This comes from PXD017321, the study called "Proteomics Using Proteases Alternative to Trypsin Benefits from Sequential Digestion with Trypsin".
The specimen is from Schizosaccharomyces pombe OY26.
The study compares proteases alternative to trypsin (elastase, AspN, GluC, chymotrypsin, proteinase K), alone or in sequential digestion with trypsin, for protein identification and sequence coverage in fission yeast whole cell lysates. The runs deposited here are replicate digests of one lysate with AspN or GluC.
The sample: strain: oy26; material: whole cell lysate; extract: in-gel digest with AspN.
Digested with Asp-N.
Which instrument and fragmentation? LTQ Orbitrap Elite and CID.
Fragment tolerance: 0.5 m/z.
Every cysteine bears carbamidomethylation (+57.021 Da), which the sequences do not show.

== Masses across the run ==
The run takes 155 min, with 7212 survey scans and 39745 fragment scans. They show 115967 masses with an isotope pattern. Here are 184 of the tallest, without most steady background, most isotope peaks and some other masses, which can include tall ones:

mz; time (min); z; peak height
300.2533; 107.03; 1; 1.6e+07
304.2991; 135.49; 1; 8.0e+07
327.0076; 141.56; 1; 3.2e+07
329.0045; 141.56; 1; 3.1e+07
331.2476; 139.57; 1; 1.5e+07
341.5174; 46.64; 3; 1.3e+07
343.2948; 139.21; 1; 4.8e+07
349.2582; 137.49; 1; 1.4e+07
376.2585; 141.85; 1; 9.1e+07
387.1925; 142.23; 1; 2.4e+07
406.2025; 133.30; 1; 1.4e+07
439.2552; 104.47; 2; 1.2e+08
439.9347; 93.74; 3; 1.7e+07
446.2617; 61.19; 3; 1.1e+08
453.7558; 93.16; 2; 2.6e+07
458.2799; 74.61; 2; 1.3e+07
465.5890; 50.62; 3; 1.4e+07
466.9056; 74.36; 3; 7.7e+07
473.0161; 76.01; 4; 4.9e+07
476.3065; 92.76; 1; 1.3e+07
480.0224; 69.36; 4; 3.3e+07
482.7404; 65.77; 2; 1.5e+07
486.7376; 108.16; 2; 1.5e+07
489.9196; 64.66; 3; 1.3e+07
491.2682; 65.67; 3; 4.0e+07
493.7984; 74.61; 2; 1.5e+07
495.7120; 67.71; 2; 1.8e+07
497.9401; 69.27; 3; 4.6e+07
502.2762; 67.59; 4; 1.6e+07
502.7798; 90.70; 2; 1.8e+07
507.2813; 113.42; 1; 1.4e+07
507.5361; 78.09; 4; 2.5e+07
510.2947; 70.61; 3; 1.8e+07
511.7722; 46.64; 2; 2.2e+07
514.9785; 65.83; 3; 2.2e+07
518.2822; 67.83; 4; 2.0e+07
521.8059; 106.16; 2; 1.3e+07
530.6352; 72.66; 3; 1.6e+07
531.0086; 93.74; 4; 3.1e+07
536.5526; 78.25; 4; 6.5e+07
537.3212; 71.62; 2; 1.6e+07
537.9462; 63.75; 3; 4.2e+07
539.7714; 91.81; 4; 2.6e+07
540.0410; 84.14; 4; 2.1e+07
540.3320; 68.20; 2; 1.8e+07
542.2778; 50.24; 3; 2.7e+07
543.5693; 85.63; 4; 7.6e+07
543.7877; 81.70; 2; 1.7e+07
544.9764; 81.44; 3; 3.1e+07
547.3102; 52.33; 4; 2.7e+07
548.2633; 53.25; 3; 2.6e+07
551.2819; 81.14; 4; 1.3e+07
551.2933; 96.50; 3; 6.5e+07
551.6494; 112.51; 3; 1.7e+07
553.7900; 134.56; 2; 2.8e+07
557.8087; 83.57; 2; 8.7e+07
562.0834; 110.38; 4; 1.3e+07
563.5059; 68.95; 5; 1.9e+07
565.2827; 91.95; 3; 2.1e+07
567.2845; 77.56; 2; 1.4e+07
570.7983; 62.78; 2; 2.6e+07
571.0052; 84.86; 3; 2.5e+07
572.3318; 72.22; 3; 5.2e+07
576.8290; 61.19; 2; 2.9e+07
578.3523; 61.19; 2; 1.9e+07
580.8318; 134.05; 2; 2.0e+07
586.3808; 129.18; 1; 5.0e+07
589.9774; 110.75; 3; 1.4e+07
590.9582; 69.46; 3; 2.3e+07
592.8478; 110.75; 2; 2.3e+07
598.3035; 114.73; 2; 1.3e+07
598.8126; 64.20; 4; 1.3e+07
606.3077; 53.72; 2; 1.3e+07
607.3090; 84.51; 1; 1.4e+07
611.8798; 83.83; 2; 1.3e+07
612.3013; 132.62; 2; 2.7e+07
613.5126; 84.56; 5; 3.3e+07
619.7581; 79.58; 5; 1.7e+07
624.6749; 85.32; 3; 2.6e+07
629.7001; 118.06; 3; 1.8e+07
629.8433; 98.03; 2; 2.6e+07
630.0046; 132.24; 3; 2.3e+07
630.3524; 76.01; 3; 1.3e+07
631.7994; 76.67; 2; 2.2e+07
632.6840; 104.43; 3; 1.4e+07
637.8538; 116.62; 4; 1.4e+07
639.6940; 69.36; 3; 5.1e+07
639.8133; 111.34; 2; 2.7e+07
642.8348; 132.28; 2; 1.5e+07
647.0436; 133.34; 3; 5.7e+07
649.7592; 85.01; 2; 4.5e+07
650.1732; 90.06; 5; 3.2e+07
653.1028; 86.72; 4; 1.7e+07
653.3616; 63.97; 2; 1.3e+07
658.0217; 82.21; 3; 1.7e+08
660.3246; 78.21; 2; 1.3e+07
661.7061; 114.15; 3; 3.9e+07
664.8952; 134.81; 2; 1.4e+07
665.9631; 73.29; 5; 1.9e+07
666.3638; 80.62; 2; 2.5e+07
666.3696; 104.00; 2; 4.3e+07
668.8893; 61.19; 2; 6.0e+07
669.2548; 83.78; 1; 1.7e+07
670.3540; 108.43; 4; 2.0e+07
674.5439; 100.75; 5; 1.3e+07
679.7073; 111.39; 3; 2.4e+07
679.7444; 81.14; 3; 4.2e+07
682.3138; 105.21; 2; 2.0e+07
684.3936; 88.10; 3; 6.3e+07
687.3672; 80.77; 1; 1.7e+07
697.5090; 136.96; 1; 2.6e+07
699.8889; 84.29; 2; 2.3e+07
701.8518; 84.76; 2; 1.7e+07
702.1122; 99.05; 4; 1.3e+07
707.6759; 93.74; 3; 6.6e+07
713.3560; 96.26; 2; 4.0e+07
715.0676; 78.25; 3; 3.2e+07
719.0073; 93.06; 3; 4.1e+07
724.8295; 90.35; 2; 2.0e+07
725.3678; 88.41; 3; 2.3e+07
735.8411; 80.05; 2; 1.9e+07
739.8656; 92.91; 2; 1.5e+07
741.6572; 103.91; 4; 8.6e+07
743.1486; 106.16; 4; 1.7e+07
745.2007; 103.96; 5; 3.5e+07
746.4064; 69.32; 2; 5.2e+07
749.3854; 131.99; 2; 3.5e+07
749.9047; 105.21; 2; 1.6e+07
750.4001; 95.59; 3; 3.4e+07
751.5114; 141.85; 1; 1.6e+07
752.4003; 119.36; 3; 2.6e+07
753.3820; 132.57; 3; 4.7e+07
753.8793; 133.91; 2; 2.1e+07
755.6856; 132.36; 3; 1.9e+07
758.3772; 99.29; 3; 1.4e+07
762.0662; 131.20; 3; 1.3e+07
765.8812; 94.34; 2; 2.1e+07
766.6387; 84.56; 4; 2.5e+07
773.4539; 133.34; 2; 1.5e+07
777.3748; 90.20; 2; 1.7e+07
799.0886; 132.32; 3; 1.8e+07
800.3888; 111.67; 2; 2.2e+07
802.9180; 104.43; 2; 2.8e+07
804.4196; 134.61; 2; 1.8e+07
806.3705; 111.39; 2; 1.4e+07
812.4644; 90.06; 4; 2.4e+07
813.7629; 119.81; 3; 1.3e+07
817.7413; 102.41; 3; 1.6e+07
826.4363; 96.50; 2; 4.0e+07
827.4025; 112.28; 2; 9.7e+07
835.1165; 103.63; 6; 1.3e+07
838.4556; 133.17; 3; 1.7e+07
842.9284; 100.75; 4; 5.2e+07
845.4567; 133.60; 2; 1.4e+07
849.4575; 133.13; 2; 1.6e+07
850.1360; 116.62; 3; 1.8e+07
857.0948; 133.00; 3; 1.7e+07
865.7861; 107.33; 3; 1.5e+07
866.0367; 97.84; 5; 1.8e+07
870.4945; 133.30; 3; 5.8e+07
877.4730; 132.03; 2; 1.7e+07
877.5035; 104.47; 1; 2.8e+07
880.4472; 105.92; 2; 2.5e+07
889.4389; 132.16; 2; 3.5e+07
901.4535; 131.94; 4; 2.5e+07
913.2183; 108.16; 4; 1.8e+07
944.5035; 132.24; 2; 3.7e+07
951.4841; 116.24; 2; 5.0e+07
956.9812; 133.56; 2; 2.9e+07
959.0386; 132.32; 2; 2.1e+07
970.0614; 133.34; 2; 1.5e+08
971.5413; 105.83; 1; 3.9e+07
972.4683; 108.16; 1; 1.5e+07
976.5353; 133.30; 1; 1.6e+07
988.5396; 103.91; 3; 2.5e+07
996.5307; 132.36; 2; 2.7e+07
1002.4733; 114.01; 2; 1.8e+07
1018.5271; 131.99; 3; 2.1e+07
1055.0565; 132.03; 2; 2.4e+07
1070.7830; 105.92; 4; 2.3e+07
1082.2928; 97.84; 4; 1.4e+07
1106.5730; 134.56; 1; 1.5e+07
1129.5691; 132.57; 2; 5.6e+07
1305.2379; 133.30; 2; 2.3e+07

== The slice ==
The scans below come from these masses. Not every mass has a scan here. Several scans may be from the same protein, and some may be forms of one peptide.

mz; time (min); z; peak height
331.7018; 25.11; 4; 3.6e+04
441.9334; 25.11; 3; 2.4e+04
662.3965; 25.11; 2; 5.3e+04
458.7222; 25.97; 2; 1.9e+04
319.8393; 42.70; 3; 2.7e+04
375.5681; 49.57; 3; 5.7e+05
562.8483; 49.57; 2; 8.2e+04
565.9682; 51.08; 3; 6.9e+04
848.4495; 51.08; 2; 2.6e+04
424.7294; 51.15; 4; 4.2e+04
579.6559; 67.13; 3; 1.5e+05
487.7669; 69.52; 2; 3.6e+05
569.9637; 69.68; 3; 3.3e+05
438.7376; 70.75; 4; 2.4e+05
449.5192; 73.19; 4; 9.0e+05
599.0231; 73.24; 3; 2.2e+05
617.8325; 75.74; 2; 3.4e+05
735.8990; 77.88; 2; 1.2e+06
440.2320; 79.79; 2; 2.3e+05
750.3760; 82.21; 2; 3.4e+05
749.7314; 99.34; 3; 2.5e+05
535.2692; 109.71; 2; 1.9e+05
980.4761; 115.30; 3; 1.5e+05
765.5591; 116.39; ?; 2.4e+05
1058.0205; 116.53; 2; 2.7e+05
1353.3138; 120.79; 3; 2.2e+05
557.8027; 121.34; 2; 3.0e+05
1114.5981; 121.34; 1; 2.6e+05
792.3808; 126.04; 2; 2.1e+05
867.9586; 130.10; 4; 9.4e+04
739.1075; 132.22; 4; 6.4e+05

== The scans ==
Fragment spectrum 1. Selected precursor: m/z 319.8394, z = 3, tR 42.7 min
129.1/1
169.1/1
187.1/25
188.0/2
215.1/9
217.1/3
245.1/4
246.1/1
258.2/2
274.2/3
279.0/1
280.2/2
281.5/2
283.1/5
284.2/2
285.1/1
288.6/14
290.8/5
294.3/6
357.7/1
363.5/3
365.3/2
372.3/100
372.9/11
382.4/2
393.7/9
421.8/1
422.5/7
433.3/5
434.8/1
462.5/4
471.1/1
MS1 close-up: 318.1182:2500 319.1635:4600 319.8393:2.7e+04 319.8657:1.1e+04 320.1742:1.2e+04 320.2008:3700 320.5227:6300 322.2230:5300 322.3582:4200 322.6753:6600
Ions assigned: 187.1 is a2, 215.1 is b2, 217.1 is y4 2+, 290.8 is y5 2+, 372.3 is y6 2+, 433.3 is y4
Candidate: DVYFGKTK, probability 90%

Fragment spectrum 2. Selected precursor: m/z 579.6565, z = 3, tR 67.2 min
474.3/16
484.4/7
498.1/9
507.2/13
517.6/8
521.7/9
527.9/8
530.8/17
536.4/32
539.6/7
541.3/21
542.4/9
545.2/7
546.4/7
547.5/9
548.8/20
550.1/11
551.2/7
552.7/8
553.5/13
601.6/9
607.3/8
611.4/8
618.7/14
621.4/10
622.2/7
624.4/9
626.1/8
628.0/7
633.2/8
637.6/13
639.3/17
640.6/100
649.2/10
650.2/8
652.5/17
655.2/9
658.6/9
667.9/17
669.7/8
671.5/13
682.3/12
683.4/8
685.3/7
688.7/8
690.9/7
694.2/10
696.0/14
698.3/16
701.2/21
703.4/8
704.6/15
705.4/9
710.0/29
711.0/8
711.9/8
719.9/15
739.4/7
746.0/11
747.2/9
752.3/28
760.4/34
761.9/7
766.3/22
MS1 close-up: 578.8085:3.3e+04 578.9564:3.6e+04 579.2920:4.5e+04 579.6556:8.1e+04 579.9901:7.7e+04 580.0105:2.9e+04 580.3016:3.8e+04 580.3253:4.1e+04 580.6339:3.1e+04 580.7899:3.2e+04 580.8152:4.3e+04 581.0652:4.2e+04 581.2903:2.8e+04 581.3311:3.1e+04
Ions assigned: 639.3 is y6, 640.6 is y12 2+, 698.3 is b6 or y13 2+, 752.3 is y7, 761.9 is y14 2+
Candidate: DVKNLKSLSLPSHVAE, probability 90%

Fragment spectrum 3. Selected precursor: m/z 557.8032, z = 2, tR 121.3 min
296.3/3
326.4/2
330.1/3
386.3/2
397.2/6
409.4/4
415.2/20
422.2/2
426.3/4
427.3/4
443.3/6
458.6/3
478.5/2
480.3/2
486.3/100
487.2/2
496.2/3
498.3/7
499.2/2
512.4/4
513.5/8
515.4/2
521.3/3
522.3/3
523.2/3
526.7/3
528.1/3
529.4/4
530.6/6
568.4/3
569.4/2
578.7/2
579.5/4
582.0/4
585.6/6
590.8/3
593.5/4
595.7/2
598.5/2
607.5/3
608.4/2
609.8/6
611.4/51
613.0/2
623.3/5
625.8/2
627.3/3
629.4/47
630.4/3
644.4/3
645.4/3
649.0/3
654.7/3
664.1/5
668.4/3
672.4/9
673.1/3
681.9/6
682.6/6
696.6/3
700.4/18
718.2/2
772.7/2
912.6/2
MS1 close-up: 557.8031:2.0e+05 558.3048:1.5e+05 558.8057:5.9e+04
Ions assigned: 397.2 is y4-H2O, 415.2 is y4, 443.3 is b4, 486.3 is y5, 487.2 is y5 M+1, 611.4 is b6-H2O, 629.4 is b6, 630.4 is b6 M+1, 672.4 is y7, 700.4 is b7, 912.6 is b9
Candidate: DTILSVAPDLA, probability 99%

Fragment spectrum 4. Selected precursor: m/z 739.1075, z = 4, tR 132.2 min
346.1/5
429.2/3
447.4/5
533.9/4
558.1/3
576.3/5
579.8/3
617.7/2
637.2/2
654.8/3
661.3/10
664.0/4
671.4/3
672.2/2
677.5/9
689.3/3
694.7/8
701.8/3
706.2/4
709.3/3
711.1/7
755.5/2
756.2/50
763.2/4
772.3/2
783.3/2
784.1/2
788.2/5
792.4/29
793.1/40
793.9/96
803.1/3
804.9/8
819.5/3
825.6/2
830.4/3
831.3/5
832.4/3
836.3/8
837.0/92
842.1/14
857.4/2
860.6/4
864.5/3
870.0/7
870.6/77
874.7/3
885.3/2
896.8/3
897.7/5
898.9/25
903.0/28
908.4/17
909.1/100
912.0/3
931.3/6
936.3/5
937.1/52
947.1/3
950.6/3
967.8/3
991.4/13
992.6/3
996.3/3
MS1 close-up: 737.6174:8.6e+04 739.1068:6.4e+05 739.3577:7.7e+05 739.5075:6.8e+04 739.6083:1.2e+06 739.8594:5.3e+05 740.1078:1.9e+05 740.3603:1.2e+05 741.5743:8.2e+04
Ions assigned: 346.1 is b3, 447.4 is b4, 576.3 is b5, 661.3 is y16 3+ or a6, 677.5 is y5, 689.3 is b6, 756.2 is y19 3+, 792.4 is y12 2+, 842.1 is y13 2+, 991.4 is y16 2+
Candidate: DDDTEIANVGKLVEEMETRMRNFLQ, probability 99%

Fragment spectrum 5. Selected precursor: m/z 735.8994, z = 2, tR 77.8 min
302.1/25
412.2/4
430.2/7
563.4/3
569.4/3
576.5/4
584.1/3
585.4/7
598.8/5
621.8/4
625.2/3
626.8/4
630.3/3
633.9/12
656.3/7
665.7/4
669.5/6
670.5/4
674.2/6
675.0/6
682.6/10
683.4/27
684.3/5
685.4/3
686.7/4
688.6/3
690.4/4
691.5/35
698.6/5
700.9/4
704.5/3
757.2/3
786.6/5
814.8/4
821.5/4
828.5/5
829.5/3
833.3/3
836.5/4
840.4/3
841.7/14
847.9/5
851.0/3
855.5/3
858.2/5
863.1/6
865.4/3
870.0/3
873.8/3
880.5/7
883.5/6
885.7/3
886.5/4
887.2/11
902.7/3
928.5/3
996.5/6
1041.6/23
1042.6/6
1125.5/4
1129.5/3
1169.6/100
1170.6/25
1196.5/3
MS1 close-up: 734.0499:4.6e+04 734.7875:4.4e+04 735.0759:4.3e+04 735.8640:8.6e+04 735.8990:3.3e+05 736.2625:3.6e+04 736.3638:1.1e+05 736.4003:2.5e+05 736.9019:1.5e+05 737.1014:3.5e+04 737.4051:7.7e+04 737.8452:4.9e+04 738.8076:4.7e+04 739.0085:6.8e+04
Ions assigned: 302.1 is y3, 430.2 is y4, 630.3 is y6, 633.9 is b11 2+, 683.4 is b12 2+, 786.6 is y7, 841.7 is b7, 887.2 is y8, 928.5 is b8, 1041.6 is b9, 1042.6 is b9 M+1, 1129.5 is y10, 1169.6 is b10, 1170.6 is b10 M+1
Candidate: DIINQTRSIQPVS, probability 99%

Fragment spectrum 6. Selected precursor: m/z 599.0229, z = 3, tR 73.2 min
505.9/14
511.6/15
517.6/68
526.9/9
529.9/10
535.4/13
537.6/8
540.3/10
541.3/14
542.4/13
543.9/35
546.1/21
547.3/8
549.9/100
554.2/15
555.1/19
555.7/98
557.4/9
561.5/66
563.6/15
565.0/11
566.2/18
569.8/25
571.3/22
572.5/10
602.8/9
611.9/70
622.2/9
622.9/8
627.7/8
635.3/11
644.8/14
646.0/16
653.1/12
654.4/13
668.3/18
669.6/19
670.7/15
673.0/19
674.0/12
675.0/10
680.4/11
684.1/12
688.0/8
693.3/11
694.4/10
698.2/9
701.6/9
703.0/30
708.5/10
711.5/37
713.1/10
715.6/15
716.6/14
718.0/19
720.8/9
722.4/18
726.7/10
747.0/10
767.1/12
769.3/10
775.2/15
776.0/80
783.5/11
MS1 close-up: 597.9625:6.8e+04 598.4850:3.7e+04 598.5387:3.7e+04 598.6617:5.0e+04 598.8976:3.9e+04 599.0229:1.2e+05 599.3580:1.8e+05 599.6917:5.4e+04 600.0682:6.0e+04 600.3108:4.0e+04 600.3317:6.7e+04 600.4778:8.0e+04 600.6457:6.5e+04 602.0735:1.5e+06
Ions assigned: 517.6 is b13 3+, 611.9 is b10 2+, 654.4 is b5, 711.5 is b12 2+
Candidate: DLLRRLNPKDISKNL, probability 90%

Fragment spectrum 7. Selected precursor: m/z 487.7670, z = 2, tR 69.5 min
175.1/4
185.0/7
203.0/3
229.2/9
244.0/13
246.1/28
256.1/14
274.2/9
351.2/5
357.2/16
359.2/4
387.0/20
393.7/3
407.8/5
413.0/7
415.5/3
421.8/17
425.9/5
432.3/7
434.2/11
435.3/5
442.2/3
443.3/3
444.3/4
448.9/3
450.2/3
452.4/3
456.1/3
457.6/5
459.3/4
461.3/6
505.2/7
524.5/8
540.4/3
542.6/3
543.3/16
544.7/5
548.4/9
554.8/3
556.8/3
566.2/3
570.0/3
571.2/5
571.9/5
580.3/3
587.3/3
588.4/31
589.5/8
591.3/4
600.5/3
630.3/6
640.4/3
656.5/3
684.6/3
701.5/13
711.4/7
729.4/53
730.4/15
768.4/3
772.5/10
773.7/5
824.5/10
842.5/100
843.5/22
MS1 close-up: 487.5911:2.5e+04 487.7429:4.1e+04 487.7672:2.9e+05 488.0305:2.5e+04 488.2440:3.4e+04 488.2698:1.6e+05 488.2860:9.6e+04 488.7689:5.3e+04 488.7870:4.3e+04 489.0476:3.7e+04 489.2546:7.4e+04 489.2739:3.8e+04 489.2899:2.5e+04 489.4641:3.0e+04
Ions assigned: 175.1 is a2, 185.0 is b2-H2O, 203.0 is b2, 229.2 is y2-NH3, 246.1 is y2 or a3, 256.1 is b3-H2O, 274.2 is b3, 359.2 is a4, 387.0 is y7 2+, 432.3 is y4, 543.3 is b5, 588.4 is y5, 589.5 is y5 M+1, 630.3 is b6, 701.5 is y6, 711.4 is b7-H2O, 729.4 is b7, 730.4 is b7 M+1, 772.5 is y7, 773.7 is y7 M+1, 824.5 is b8-H2O, 842.5 is b8, 843.5 is b8 M+1
Candidate: DSALRSVLN, probability 99%

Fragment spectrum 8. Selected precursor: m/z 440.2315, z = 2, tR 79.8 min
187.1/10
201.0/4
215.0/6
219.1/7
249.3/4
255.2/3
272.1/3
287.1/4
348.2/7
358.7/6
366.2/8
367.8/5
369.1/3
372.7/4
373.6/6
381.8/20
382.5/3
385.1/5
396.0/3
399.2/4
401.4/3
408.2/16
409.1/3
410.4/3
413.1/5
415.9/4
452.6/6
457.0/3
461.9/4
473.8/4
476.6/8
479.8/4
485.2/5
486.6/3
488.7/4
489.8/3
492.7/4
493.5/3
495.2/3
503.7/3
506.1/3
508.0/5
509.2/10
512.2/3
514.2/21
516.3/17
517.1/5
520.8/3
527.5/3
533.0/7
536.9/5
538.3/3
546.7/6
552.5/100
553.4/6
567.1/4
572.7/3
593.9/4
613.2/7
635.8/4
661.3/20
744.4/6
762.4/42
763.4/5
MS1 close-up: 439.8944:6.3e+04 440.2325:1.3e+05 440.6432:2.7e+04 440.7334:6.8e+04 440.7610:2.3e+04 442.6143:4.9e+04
Ions assigned: 219.1 is y2, 272.1 is b2, 366.2 is y3, 381.8 is b6 2+, 495.2 is y4, 514.2 is b4, 661.3 is b5, 744.4 is b6-H2O, 762.4 is b6, 763.4 is b6 M+1
Candidate: DRIEFTV, probability 98%

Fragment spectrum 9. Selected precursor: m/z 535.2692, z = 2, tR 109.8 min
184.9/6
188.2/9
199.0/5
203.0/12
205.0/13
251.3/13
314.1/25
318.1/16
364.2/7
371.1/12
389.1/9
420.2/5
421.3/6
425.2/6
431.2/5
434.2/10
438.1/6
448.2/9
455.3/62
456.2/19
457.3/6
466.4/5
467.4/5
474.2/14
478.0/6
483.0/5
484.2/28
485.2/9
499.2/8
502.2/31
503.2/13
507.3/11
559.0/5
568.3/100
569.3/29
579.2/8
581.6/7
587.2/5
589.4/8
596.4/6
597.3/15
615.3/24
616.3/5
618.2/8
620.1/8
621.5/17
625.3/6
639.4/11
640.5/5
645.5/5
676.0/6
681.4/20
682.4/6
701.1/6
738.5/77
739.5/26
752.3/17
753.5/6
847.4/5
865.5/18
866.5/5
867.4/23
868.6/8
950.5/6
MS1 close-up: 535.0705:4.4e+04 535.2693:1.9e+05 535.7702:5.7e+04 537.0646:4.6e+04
Ions assigned: 203.0 is b2, 205.0 is y1, 314.1 is b3-H2O, 318.1 is y2, 371.1 is b4-H2O, 389.1 is b4, 434.2 is y7 2+, 455.3 is y3, 456.2 is y3 M+1, 474.2 is a5, 484.2 is b5-H2O, 485.2 is b5-H2O M+1, 502.2 is b5, 503.2 is b5 M+1, 568.3 is y4, 569.3 is y4 M+1, 597.3 is b6-H2O, 615.3 is b6, 616.3 is b6 M+1, 681.4 is y5, 682.4 is y5 M+1, 738.5 is y6, 739.5 is y6 M+1, 752.3 is b7, 753.5 is b7 M+1, 847.4 is b8-H2O, 865.5 is b8, 866.5 is b8 M+1, 867.4 is y7, 868.6 is y7 M+1
Candidate: DSEGLIHLW, probability 99%

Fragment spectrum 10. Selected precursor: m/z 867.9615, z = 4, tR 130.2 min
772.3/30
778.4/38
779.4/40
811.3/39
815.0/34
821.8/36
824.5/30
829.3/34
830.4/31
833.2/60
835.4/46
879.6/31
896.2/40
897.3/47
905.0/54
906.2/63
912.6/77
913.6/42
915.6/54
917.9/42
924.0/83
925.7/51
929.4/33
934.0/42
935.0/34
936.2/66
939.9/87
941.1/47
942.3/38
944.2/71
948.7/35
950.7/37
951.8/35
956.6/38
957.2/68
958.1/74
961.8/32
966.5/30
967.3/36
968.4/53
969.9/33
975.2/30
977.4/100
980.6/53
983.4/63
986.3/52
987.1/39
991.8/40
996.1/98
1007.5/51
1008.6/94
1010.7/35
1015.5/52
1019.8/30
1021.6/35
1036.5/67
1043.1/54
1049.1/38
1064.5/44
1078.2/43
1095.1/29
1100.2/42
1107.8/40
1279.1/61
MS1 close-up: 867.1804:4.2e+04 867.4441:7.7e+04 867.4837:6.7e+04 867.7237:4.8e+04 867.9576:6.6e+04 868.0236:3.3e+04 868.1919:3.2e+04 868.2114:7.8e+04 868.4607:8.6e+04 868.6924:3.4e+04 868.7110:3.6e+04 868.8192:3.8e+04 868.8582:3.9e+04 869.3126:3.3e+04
Ions assigned: 957.2 is y18 2+, 1007.5 is y19 2+
Candidate: DRLWNVQPTCALTGDGLLEGLAWLSQNAKLK via the M+1 peak, probability 50%; or something else, probability 50%

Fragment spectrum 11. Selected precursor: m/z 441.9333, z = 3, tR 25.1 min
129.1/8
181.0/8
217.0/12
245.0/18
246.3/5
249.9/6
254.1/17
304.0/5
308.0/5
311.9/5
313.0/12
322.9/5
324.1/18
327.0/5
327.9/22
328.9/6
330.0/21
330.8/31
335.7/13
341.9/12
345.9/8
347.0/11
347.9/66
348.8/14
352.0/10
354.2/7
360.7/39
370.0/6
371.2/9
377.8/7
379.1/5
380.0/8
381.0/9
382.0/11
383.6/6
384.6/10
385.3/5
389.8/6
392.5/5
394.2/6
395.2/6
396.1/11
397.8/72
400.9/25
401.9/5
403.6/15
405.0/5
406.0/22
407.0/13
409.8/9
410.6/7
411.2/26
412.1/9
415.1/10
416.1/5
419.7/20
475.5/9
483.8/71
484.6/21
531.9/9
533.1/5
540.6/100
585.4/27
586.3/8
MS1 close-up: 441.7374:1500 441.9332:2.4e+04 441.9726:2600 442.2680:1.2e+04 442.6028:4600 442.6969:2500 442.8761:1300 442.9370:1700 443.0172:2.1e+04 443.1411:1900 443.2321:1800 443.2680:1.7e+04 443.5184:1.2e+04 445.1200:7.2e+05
Ions assigned: 217.0 is a2, 245.0 is b2, 360.7 is y9 3+, 371.2 is y6 2+, 419.7 is y7 2+, 483.8 is y8 2+, 540.6 is y9 2+, 585.4 is y5, 586.3 is y5 M+1
Candidate: DEIKPRPKKGR, probability 99%

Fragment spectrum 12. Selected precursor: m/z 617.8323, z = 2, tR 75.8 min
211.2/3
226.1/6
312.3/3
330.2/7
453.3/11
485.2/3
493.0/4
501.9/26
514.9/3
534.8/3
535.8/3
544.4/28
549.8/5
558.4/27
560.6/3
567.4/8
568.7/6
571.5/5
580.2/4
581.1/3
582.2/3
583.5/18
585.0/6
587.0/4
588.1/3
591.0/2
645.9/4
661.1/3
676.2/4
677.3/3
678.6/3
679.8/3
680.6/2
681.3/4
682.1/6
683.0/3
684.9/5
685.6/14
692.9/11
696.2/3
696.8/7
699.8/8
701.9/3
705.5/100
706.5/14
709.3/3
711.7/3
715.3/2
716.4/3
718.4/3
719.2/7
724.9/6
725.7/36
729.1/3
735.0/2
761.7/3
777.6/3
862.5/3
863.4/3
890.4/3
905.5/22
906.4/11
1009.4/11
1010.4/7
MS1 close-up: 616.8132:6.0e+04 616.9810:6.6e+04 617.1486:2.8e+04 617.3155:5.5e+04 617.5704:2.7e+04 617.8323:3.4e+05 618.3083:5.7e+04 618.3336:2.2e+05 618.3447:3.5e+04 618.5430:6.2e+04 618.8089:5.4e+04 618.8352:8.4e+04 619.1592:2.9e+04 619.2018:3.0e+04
Ions assigned: 226.1 is b2, 330.2 is y3, 453.3 is b7 2+, 501.9 is b8 2+, 558.4 is b9 2+, 676.2 is b5, 715.3 is y6, 862.5 is y7, 905.5 is b7, 906.4 is b7 M+1, 1009.4 is y8, 1010.4 is y8 M+1
Candidate: PQFFRTQPLT, probability 99%

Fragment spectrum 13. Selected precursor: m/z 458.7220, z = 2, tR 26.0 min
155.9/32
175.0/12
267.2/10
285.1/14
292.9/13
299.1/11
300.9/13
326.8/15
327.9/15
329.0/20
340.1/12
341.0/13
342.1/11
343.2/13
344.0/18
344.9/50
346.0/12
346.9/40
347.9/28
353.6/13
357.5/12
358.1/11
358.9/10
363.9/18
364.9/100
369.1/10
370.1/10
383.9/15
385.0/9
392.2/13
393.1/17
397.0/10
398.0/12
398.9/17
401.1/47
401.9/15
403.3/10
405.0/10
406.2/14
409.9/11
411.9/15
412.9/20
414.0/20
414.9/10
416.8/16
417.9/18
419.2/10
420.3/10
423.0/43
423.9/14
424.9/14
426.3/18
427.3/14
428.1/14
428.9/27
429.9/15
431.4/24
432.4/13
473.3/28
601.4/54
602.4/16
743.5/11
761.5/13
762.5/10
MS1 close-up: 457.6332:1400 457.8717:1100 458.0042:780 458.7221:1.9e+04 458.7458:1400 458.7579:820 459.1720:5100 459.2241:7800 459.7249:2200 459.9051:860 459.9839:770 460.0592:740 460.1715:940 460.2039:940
Ions assigned: 155.9 is y1, 285.1 is y2, 401.1 is y7 2+, 426.3 is b4-H2O, 473.3 is y4, 601.4 is y5, 602.4 is y5 M+1, 743.5 is b7-H2O, 761.5 is b7
Candidate: DSIKSTEH, probability 95%

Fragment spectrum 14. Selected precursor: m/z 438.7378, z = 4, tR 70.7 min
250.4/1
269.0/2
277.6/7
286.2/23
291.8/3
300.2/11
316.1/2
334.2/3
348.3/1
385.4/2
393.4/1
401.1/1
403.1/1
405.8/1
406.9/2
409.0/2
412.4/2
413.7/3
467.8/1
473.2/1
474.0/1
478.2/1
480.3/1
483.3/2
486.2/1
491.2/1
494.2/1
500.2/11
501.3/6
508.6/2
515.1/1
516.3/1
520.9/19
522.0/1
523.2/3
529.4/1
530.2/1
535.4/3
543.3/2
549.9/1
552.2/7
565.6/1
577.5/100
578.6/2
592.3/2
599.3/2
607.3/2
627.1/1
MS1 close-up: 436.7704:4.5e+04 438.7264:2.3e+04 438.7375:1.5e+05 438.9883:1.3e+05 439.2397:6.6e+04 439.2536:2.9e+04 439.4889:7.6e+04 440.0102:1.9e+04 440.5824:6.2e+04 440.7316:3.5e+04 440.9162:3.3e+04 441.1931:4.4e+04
Ions assigned: 300.2 is b5 2+, 500.2 is b4, 520.9 is y9 2+, 535.4 is y5, 577.5 is y10 2+
Candidate: DRNNVITYLKKATSE, probability 99%

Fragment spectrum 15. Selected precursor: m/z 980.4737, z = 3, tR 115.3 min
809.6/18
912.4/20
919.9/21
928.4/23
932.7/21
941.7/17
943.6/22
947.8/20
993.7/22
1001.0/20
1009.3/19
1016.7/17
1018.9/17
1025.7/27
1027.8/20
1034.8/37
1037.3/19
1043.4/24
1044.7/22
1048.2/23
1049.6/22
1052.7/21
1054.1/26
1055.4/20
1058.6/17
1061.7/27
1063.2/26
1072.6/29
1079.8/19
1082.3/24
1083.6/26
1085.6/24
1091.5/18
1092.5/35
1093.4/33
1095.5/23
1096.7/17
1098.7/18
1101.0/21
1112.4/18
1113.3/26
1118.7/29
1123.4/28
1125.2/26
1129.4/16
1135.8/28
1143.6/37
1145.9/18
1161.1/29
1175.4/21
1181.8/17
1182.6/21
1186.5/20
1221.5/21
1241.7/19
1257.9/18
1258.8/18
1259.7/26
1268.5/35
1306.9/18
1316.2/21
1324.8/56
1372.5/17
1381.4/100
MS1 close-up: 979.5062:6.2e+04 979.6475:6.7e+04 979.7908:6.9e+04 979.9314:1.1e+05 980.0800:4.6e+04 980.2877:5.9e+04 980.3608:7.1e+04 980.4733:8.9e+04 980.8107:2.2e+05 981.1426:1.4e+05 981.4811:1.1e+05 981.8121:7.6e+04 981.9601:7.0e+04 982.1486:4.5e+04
Ions assigned: no assignments
Candidate: unknown

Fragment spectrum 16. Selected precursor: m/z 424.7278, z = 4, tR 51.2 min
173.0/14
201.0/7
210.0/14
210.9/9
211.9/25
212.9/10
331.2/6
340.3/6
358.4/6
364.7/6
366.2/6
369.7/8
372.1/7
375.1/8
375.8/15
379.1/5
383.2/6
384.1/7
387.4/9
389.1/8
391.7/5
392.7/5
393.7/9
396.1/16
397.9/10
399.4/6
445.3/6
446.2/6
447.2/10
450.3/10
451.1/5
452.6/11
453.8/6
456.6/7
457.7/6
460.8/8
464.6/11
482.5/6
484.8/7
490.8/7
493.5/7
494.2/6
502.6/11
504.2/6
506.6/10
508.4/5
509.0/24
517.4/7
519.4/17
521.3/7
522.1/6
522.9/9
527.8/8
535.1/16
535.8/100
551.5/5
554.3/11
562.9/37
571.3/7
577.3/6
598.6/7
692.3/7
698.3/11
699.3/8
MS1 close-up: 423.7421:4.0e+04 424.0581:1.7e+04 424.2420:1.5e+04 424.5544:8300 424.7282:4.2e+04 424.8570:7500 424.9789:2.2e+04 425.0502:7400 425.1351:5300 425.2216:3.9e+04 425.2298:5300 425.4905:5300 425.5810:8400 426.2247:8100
Ions assigned: 393.7 is y3 or b9-H2O 2+, 464.6 is y4, 551.5 is y5, 562.9 is y11 2+, 598.6 is y12 2+
Candidate: DGTKVASGSVDKSAKVF, probability 99%

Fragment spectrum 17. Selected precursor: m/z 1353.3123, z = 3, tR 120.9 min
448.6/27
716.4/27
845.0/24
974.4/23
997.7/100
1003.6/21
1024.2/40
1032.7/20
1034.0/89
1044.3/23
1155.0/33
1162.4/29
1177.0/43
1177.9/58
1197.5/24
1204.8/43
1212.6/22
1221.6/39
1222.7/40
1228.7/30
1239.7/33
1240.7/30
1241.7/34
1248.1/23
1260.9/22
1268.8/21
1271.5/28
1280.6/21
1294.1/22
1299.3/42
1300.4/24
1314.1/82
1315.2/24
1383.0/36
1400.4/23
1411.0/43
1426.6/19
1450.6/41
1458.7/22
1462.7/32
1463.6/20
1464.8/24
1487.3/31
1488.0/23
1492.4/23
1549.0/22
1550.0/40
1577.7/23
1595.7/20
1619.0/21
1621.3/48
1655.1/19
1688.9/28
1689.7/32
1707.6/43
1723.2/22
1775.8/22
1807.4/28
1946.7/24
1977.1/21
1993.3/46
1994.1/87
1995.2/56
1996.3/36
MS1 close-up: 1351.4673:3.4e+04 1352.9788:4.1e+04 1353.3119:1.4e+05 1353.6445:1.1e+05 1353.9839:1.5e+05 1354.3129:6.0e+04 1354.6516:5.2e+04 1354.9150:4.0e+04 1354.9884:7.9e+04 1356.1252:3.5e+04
Ions assigned: no assignments
Candidate: unknown

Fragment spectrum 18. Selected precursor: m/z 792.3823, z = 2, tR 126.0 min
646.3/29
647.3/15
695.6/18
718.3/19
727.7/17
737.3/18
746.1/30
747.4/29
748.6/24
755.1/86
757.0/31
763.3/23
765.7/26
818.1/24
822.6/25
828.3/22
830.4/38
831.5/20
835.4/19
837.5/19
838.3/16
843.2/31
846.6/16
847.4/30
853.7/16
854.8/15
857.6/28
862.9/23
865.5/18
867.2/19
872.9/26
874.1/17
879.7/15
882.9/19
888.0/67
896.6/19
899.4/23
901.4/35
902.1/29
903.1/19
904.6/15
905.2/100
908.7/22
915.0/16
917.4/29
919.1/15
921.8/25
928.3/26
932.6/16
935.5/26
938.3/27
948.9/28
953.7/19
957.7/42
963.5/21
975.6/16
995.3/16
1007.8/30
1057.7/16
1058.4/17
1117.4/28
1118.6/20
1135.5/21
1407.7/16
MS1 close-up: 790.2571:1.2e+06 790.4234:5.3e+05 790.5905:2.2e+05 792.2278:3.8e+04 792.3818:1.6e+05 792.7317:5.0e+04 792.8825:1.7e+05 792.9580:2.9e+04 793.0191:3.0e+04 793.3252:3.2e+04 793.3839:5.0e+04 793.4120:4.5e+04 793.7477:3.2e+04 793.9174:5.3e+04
Ions assigned: 646.3 is b6, 647.3 is b6 M+1, 747.4 is b7, 830.4 is b8-H2O, 831.5 is b8-H2O M+1, 837.5 is y9, 917.4 is b9-H2O, 935.5 is b9, 938.3 is y10, 1135.5 is b11, 1407.7 is b14
Candidate: [Acetyl]-SLFGQATTSTVSNATG, probability 90%

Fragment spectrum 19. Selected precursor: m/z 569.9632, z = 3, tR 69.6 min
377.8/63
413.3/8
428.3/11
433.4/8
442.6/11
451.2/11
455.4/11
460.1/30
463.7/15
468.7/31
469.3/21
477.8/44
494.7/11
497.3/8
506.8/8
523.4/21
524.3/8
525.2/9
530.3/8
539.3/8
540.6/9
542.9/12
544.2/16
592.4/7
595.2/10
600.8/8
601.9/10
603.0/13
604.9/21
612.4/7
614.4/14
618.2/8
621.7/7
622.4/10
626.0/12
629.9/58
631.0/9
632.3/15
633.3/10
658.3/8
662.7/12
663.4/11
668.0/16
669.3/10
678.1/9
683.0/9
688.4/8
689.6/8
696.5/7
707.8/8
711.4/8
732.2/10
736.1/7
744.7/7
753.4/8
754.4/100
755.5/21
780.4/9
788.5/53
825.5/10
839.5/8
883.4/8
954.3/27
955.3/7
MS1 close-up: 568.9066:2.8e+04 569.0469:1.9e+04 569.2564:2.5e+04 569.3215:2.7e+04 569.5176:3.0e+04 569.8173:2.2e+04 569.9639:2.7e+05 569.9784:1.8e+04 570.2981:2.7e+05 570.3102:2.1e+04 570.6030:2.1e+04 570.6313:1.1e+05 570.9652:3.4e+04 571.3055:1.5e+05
Ions assigned: no assignments
Candidate: no peptide assigned

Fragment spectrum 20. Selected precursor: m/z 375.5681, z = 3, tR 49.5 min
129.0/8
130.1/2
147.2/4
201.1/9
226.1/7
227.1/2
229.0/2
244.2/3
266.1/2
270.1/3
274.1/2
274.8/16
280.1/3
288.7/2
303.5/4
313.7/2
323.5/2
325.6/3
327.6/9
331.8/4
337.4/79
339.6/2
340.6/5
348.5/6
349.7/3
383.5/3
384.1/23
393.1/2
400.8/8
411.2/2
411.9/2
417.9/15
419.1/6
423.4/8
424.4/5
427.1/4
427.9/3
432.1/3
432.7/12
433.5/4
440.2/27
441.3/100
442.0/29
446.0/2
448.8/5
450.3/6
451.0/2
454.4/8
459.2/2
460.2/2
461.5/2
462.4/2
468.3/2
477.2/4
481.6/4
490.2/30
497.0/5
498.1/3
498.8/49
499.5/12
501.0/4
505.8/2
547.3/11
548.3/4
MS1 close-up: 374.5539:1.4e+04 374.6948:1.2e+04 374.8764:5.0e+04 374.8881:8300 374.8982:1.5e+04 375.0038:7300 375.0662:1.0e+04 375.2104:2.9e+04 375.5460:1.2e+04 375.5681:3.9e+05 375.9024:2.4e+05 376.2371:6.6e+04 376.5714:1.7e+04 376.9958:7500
Ions assigned: 147.2 is y1, 201.1 is a2, 229.0 is b2, 244.2 is y2, 327.6 is b5 2+, 337.4 is y8 3+, 384.1 is b6 2+ or y6-NH3 2+, 432.7 is b7-NH3 2+ or b7-H2O 2+, 441.3 is b7 2+, 490.2 is b8 2+
Candidate: DLLRRLNPK, probability 99%

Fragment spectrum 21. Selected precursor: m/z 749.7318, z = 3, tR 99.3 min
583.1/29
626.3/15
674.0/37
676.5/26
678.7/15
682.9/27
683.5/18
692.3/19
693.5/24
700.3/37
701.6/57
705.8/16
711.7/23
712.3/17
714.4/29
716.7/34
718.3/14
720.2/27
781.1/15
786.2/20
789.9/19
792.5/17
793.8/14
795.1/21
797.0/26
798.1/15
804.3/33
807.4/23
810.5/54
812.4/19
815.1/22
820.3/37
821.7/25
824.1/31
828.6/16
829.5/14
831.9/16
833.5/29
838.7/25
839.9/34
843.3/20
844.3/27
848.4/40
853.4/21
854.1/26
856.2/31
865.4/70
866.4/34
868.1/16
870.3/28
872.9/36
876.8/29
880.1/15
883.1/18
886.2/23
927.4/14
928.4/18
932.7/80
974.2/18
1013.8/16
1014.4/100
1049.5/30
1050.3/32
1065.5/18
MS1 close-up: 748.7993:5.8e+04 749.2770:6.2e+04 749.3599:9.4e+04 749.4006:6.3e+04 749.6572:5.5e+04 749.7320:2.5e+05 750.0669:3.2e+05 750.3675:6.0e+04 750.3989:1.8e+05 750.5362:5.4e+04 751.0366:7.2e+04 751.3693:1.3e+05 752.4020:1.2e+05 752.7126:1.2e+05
Ions assigned: 583.1 is y10 2+ or b11-H2O 2+, 674.0 is y18 3+, 700.3 is b19 3+, 865.4 is y7, 866.4 is y7 M+1, 868.1 is y16 2+, 883.1 is b16 2+, 932.7 is b17 2+, 1014.4 is b18 2+, 1049.5 is b19 2+, 1065.5 is y9
Candidate: DLRQSTPIATVSLPERVYAM, probability 99%

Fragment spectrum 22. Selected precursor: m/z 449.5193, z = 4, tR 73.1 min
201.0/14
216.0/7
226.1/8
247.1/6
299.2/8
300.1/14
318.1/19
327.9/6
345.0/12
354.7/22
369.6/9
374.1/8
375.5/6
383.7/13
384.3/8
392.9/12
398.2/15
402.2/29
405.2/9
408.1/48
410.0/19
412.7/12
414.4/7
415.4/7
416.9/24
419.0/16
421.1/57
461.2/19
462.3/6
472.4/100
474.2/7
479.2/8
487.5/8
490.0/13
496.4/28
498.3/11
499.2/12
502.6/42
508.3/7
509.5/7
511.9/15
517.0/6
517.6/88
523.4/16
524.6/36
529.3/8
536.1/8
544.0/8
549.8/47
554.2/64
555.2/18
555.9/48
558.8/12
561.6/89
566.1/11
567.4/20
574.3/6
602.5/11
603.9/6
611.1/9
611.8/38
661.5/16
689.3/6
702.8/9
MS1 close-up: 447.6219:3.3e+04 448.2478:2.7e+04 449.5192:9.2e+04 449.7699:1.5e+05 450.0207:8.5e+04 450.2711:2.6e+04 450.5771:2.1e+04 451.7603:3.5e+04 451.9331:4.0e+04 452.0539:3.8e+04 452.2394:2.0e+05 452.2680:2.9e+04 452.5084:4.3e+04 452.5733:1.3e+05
Ions assigned: 327.9 is b5 2+, 374.1 is y3, 384.3 is b6 2+, 408.1 is b10 3+, 461.2 is y4, 462.3 is y4 M+1, 490.0 is b8 2+, 498.3 is b4, 517.6 is b13 3+, 554.2 is b9 2+, 574.3 is y5, 611.8 is b10 2+, 689.3 is y6
Candidate: DLLRRLNPKDISKNL, probability 99%

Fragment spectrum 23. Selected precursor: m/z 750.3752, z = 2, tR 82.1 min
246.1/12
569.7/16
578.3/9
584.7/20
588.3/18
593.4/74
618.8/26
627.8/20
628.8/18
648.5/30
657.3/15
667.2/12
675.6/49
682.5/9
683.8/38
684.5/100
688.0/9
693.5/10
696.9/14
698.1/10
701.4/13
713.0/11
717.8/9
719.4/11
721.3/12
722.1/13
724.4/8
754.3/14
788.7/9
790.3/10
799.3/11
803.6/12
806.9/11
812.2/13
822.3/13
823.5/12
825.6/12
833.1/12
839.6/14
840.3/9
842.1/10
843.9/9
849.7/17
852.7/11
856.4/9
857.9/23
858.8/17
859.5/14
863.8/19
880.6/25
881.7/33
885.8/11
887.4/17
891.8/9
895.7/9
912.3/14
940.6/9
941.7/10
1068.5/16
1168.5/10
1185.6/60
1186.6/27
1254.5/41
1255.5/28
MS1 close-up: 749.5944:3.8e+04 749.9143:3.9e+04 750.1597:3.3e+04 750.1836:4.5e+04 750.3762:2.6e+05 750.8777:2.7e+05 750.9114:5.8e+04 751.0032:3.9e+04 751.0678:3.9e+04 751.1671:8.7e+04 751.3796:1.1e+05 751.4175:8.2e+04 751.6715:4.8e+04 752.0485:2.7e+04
Against scan 7, the neutral mass is about 525.22 Da heavier. The peaks in common include scan 7's y5 and y6. Moved by the same mass: that scan's b3 to 799.3 (b8 here), b5 to 1068.5 (b10 here), b7 to 1254.5 (b12 here).
Ions assigned: 246.1 is y2, 588.3 is y5, 593.4 is y11 2+, 648.5 is y12-H2O 2+, 657.3 is y12 2+, 684.5 is b13 2+, 701.4 is y6, 799.3 is b8, 912.3 is b9, 1068.5 is b10, 1168.5 is y11-NH3, 1185.6 is y11, 1186.6 is y11 M+1, 1254.5 is b12, 1255.5 is b12 M+1
Candidate: DAQPNDSALRSVLN, probability 99%

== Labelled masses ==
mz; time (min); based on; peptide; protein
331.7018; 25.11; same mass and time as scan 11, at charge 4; DEIKPRPKKGR; rae1
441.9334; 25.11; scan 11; DEIKPRPKKGR; rae1
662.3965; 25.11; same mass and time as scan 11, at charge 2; DEIKPRPKKGR; rae1
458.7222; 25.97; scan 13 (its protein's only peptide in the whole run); DSIKSTEH; mrd1 (rests on one peptide)
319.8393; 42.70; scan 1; DVYFGKTK; acp2
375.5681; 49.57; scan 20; DLLRRLNPK; acp2
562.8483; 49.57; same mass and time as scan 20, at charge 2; DLLRRLNPK; acp2
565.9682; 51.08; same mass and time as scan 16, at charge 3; DGTKVASGSVDKSAKVF; rae1
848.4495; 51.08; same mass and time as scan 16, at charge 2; DGTKVASGSVDKSAKVF; rae1
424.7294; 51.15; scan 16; DGTKVASGSVDKSAKVF; rae1
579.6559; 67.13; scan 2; DVKNLKSLSLPSHVAE; taf5
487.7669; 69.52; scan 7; DSALRSVLN; acp2
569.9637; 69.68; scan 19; unknown; -
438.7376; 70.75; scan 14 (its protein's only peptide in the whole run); DRNNVITYLKKATSE; cyc1 (rests on one peptide)
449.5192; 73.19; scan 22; DLLRRLNPKDISKNL; acp2
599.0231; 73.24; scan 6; DLLRRLNPKDISKNL; acp2
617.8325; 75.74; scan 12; PQFFRTQPLT; SPAC2E11.15
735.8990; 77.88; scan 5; DIINQTRSIQPVS; acp2
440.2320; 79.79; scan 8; DRIEFTV; SPAC2E11.15
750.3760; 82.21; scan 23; DAQPNDSALRSVLN; acp2
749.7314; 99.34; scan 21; DLRQSTPIATVSLPERVYAM; rae1
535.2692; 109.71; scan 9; DSEGLIHLW; taf5
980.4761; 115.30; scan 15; unknown; -
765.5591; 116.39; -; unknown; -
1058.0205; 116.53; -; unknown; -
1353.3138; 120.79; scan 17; unknown; -
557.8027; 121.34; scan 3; DTILSVAPDLA; acp2
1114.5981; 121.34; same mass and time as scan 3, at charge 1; DTILSVAPDLA; acp2
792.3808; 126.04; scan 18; [Acetyl]-SLFGQATTSTVSNATG; rae1
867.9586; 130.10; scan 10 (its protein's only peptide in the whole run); DRLWNVQPTCALTGDGLLEGLAWLSQNAKLK via the M+1 peak (uncertain); arf6, if the peptide is right (rests on one peptide)
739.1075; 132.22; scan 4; DDDTEIANVGKLVEEMETRMRNFLQ; acp2

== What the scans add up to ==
- Scans 1, 3, 4, 5, 6, 7, 20, 22 and 23: 8 peptides of F-actin-capping protein subunit beta (acp2, Q9HGP5). These scans cover residues 9-34 and 205-264 of its 268 residues.
- Scans 2 and 9: 2 peptides of SAGA complex/transcription factor TFIID complex subunit Taf5 (taf5, O13282). These scans cover residues 121-136 and 524-532 of its 643 residues.
- Scans 8 and 12: 2 peptides of Uncharacterized protein UNK4,15 (SPAC2E11.15, O14080). These scans cover residues 2-11 and 202-208 of its 208 residues.
- Scans 11, 16, 18 and 21: 4 peptides of Poly(A)+ RNA export protein (rae1, P41838). These scans cover residues 2-17, 85-101, 146-165 and 342-352 of its 352 residues.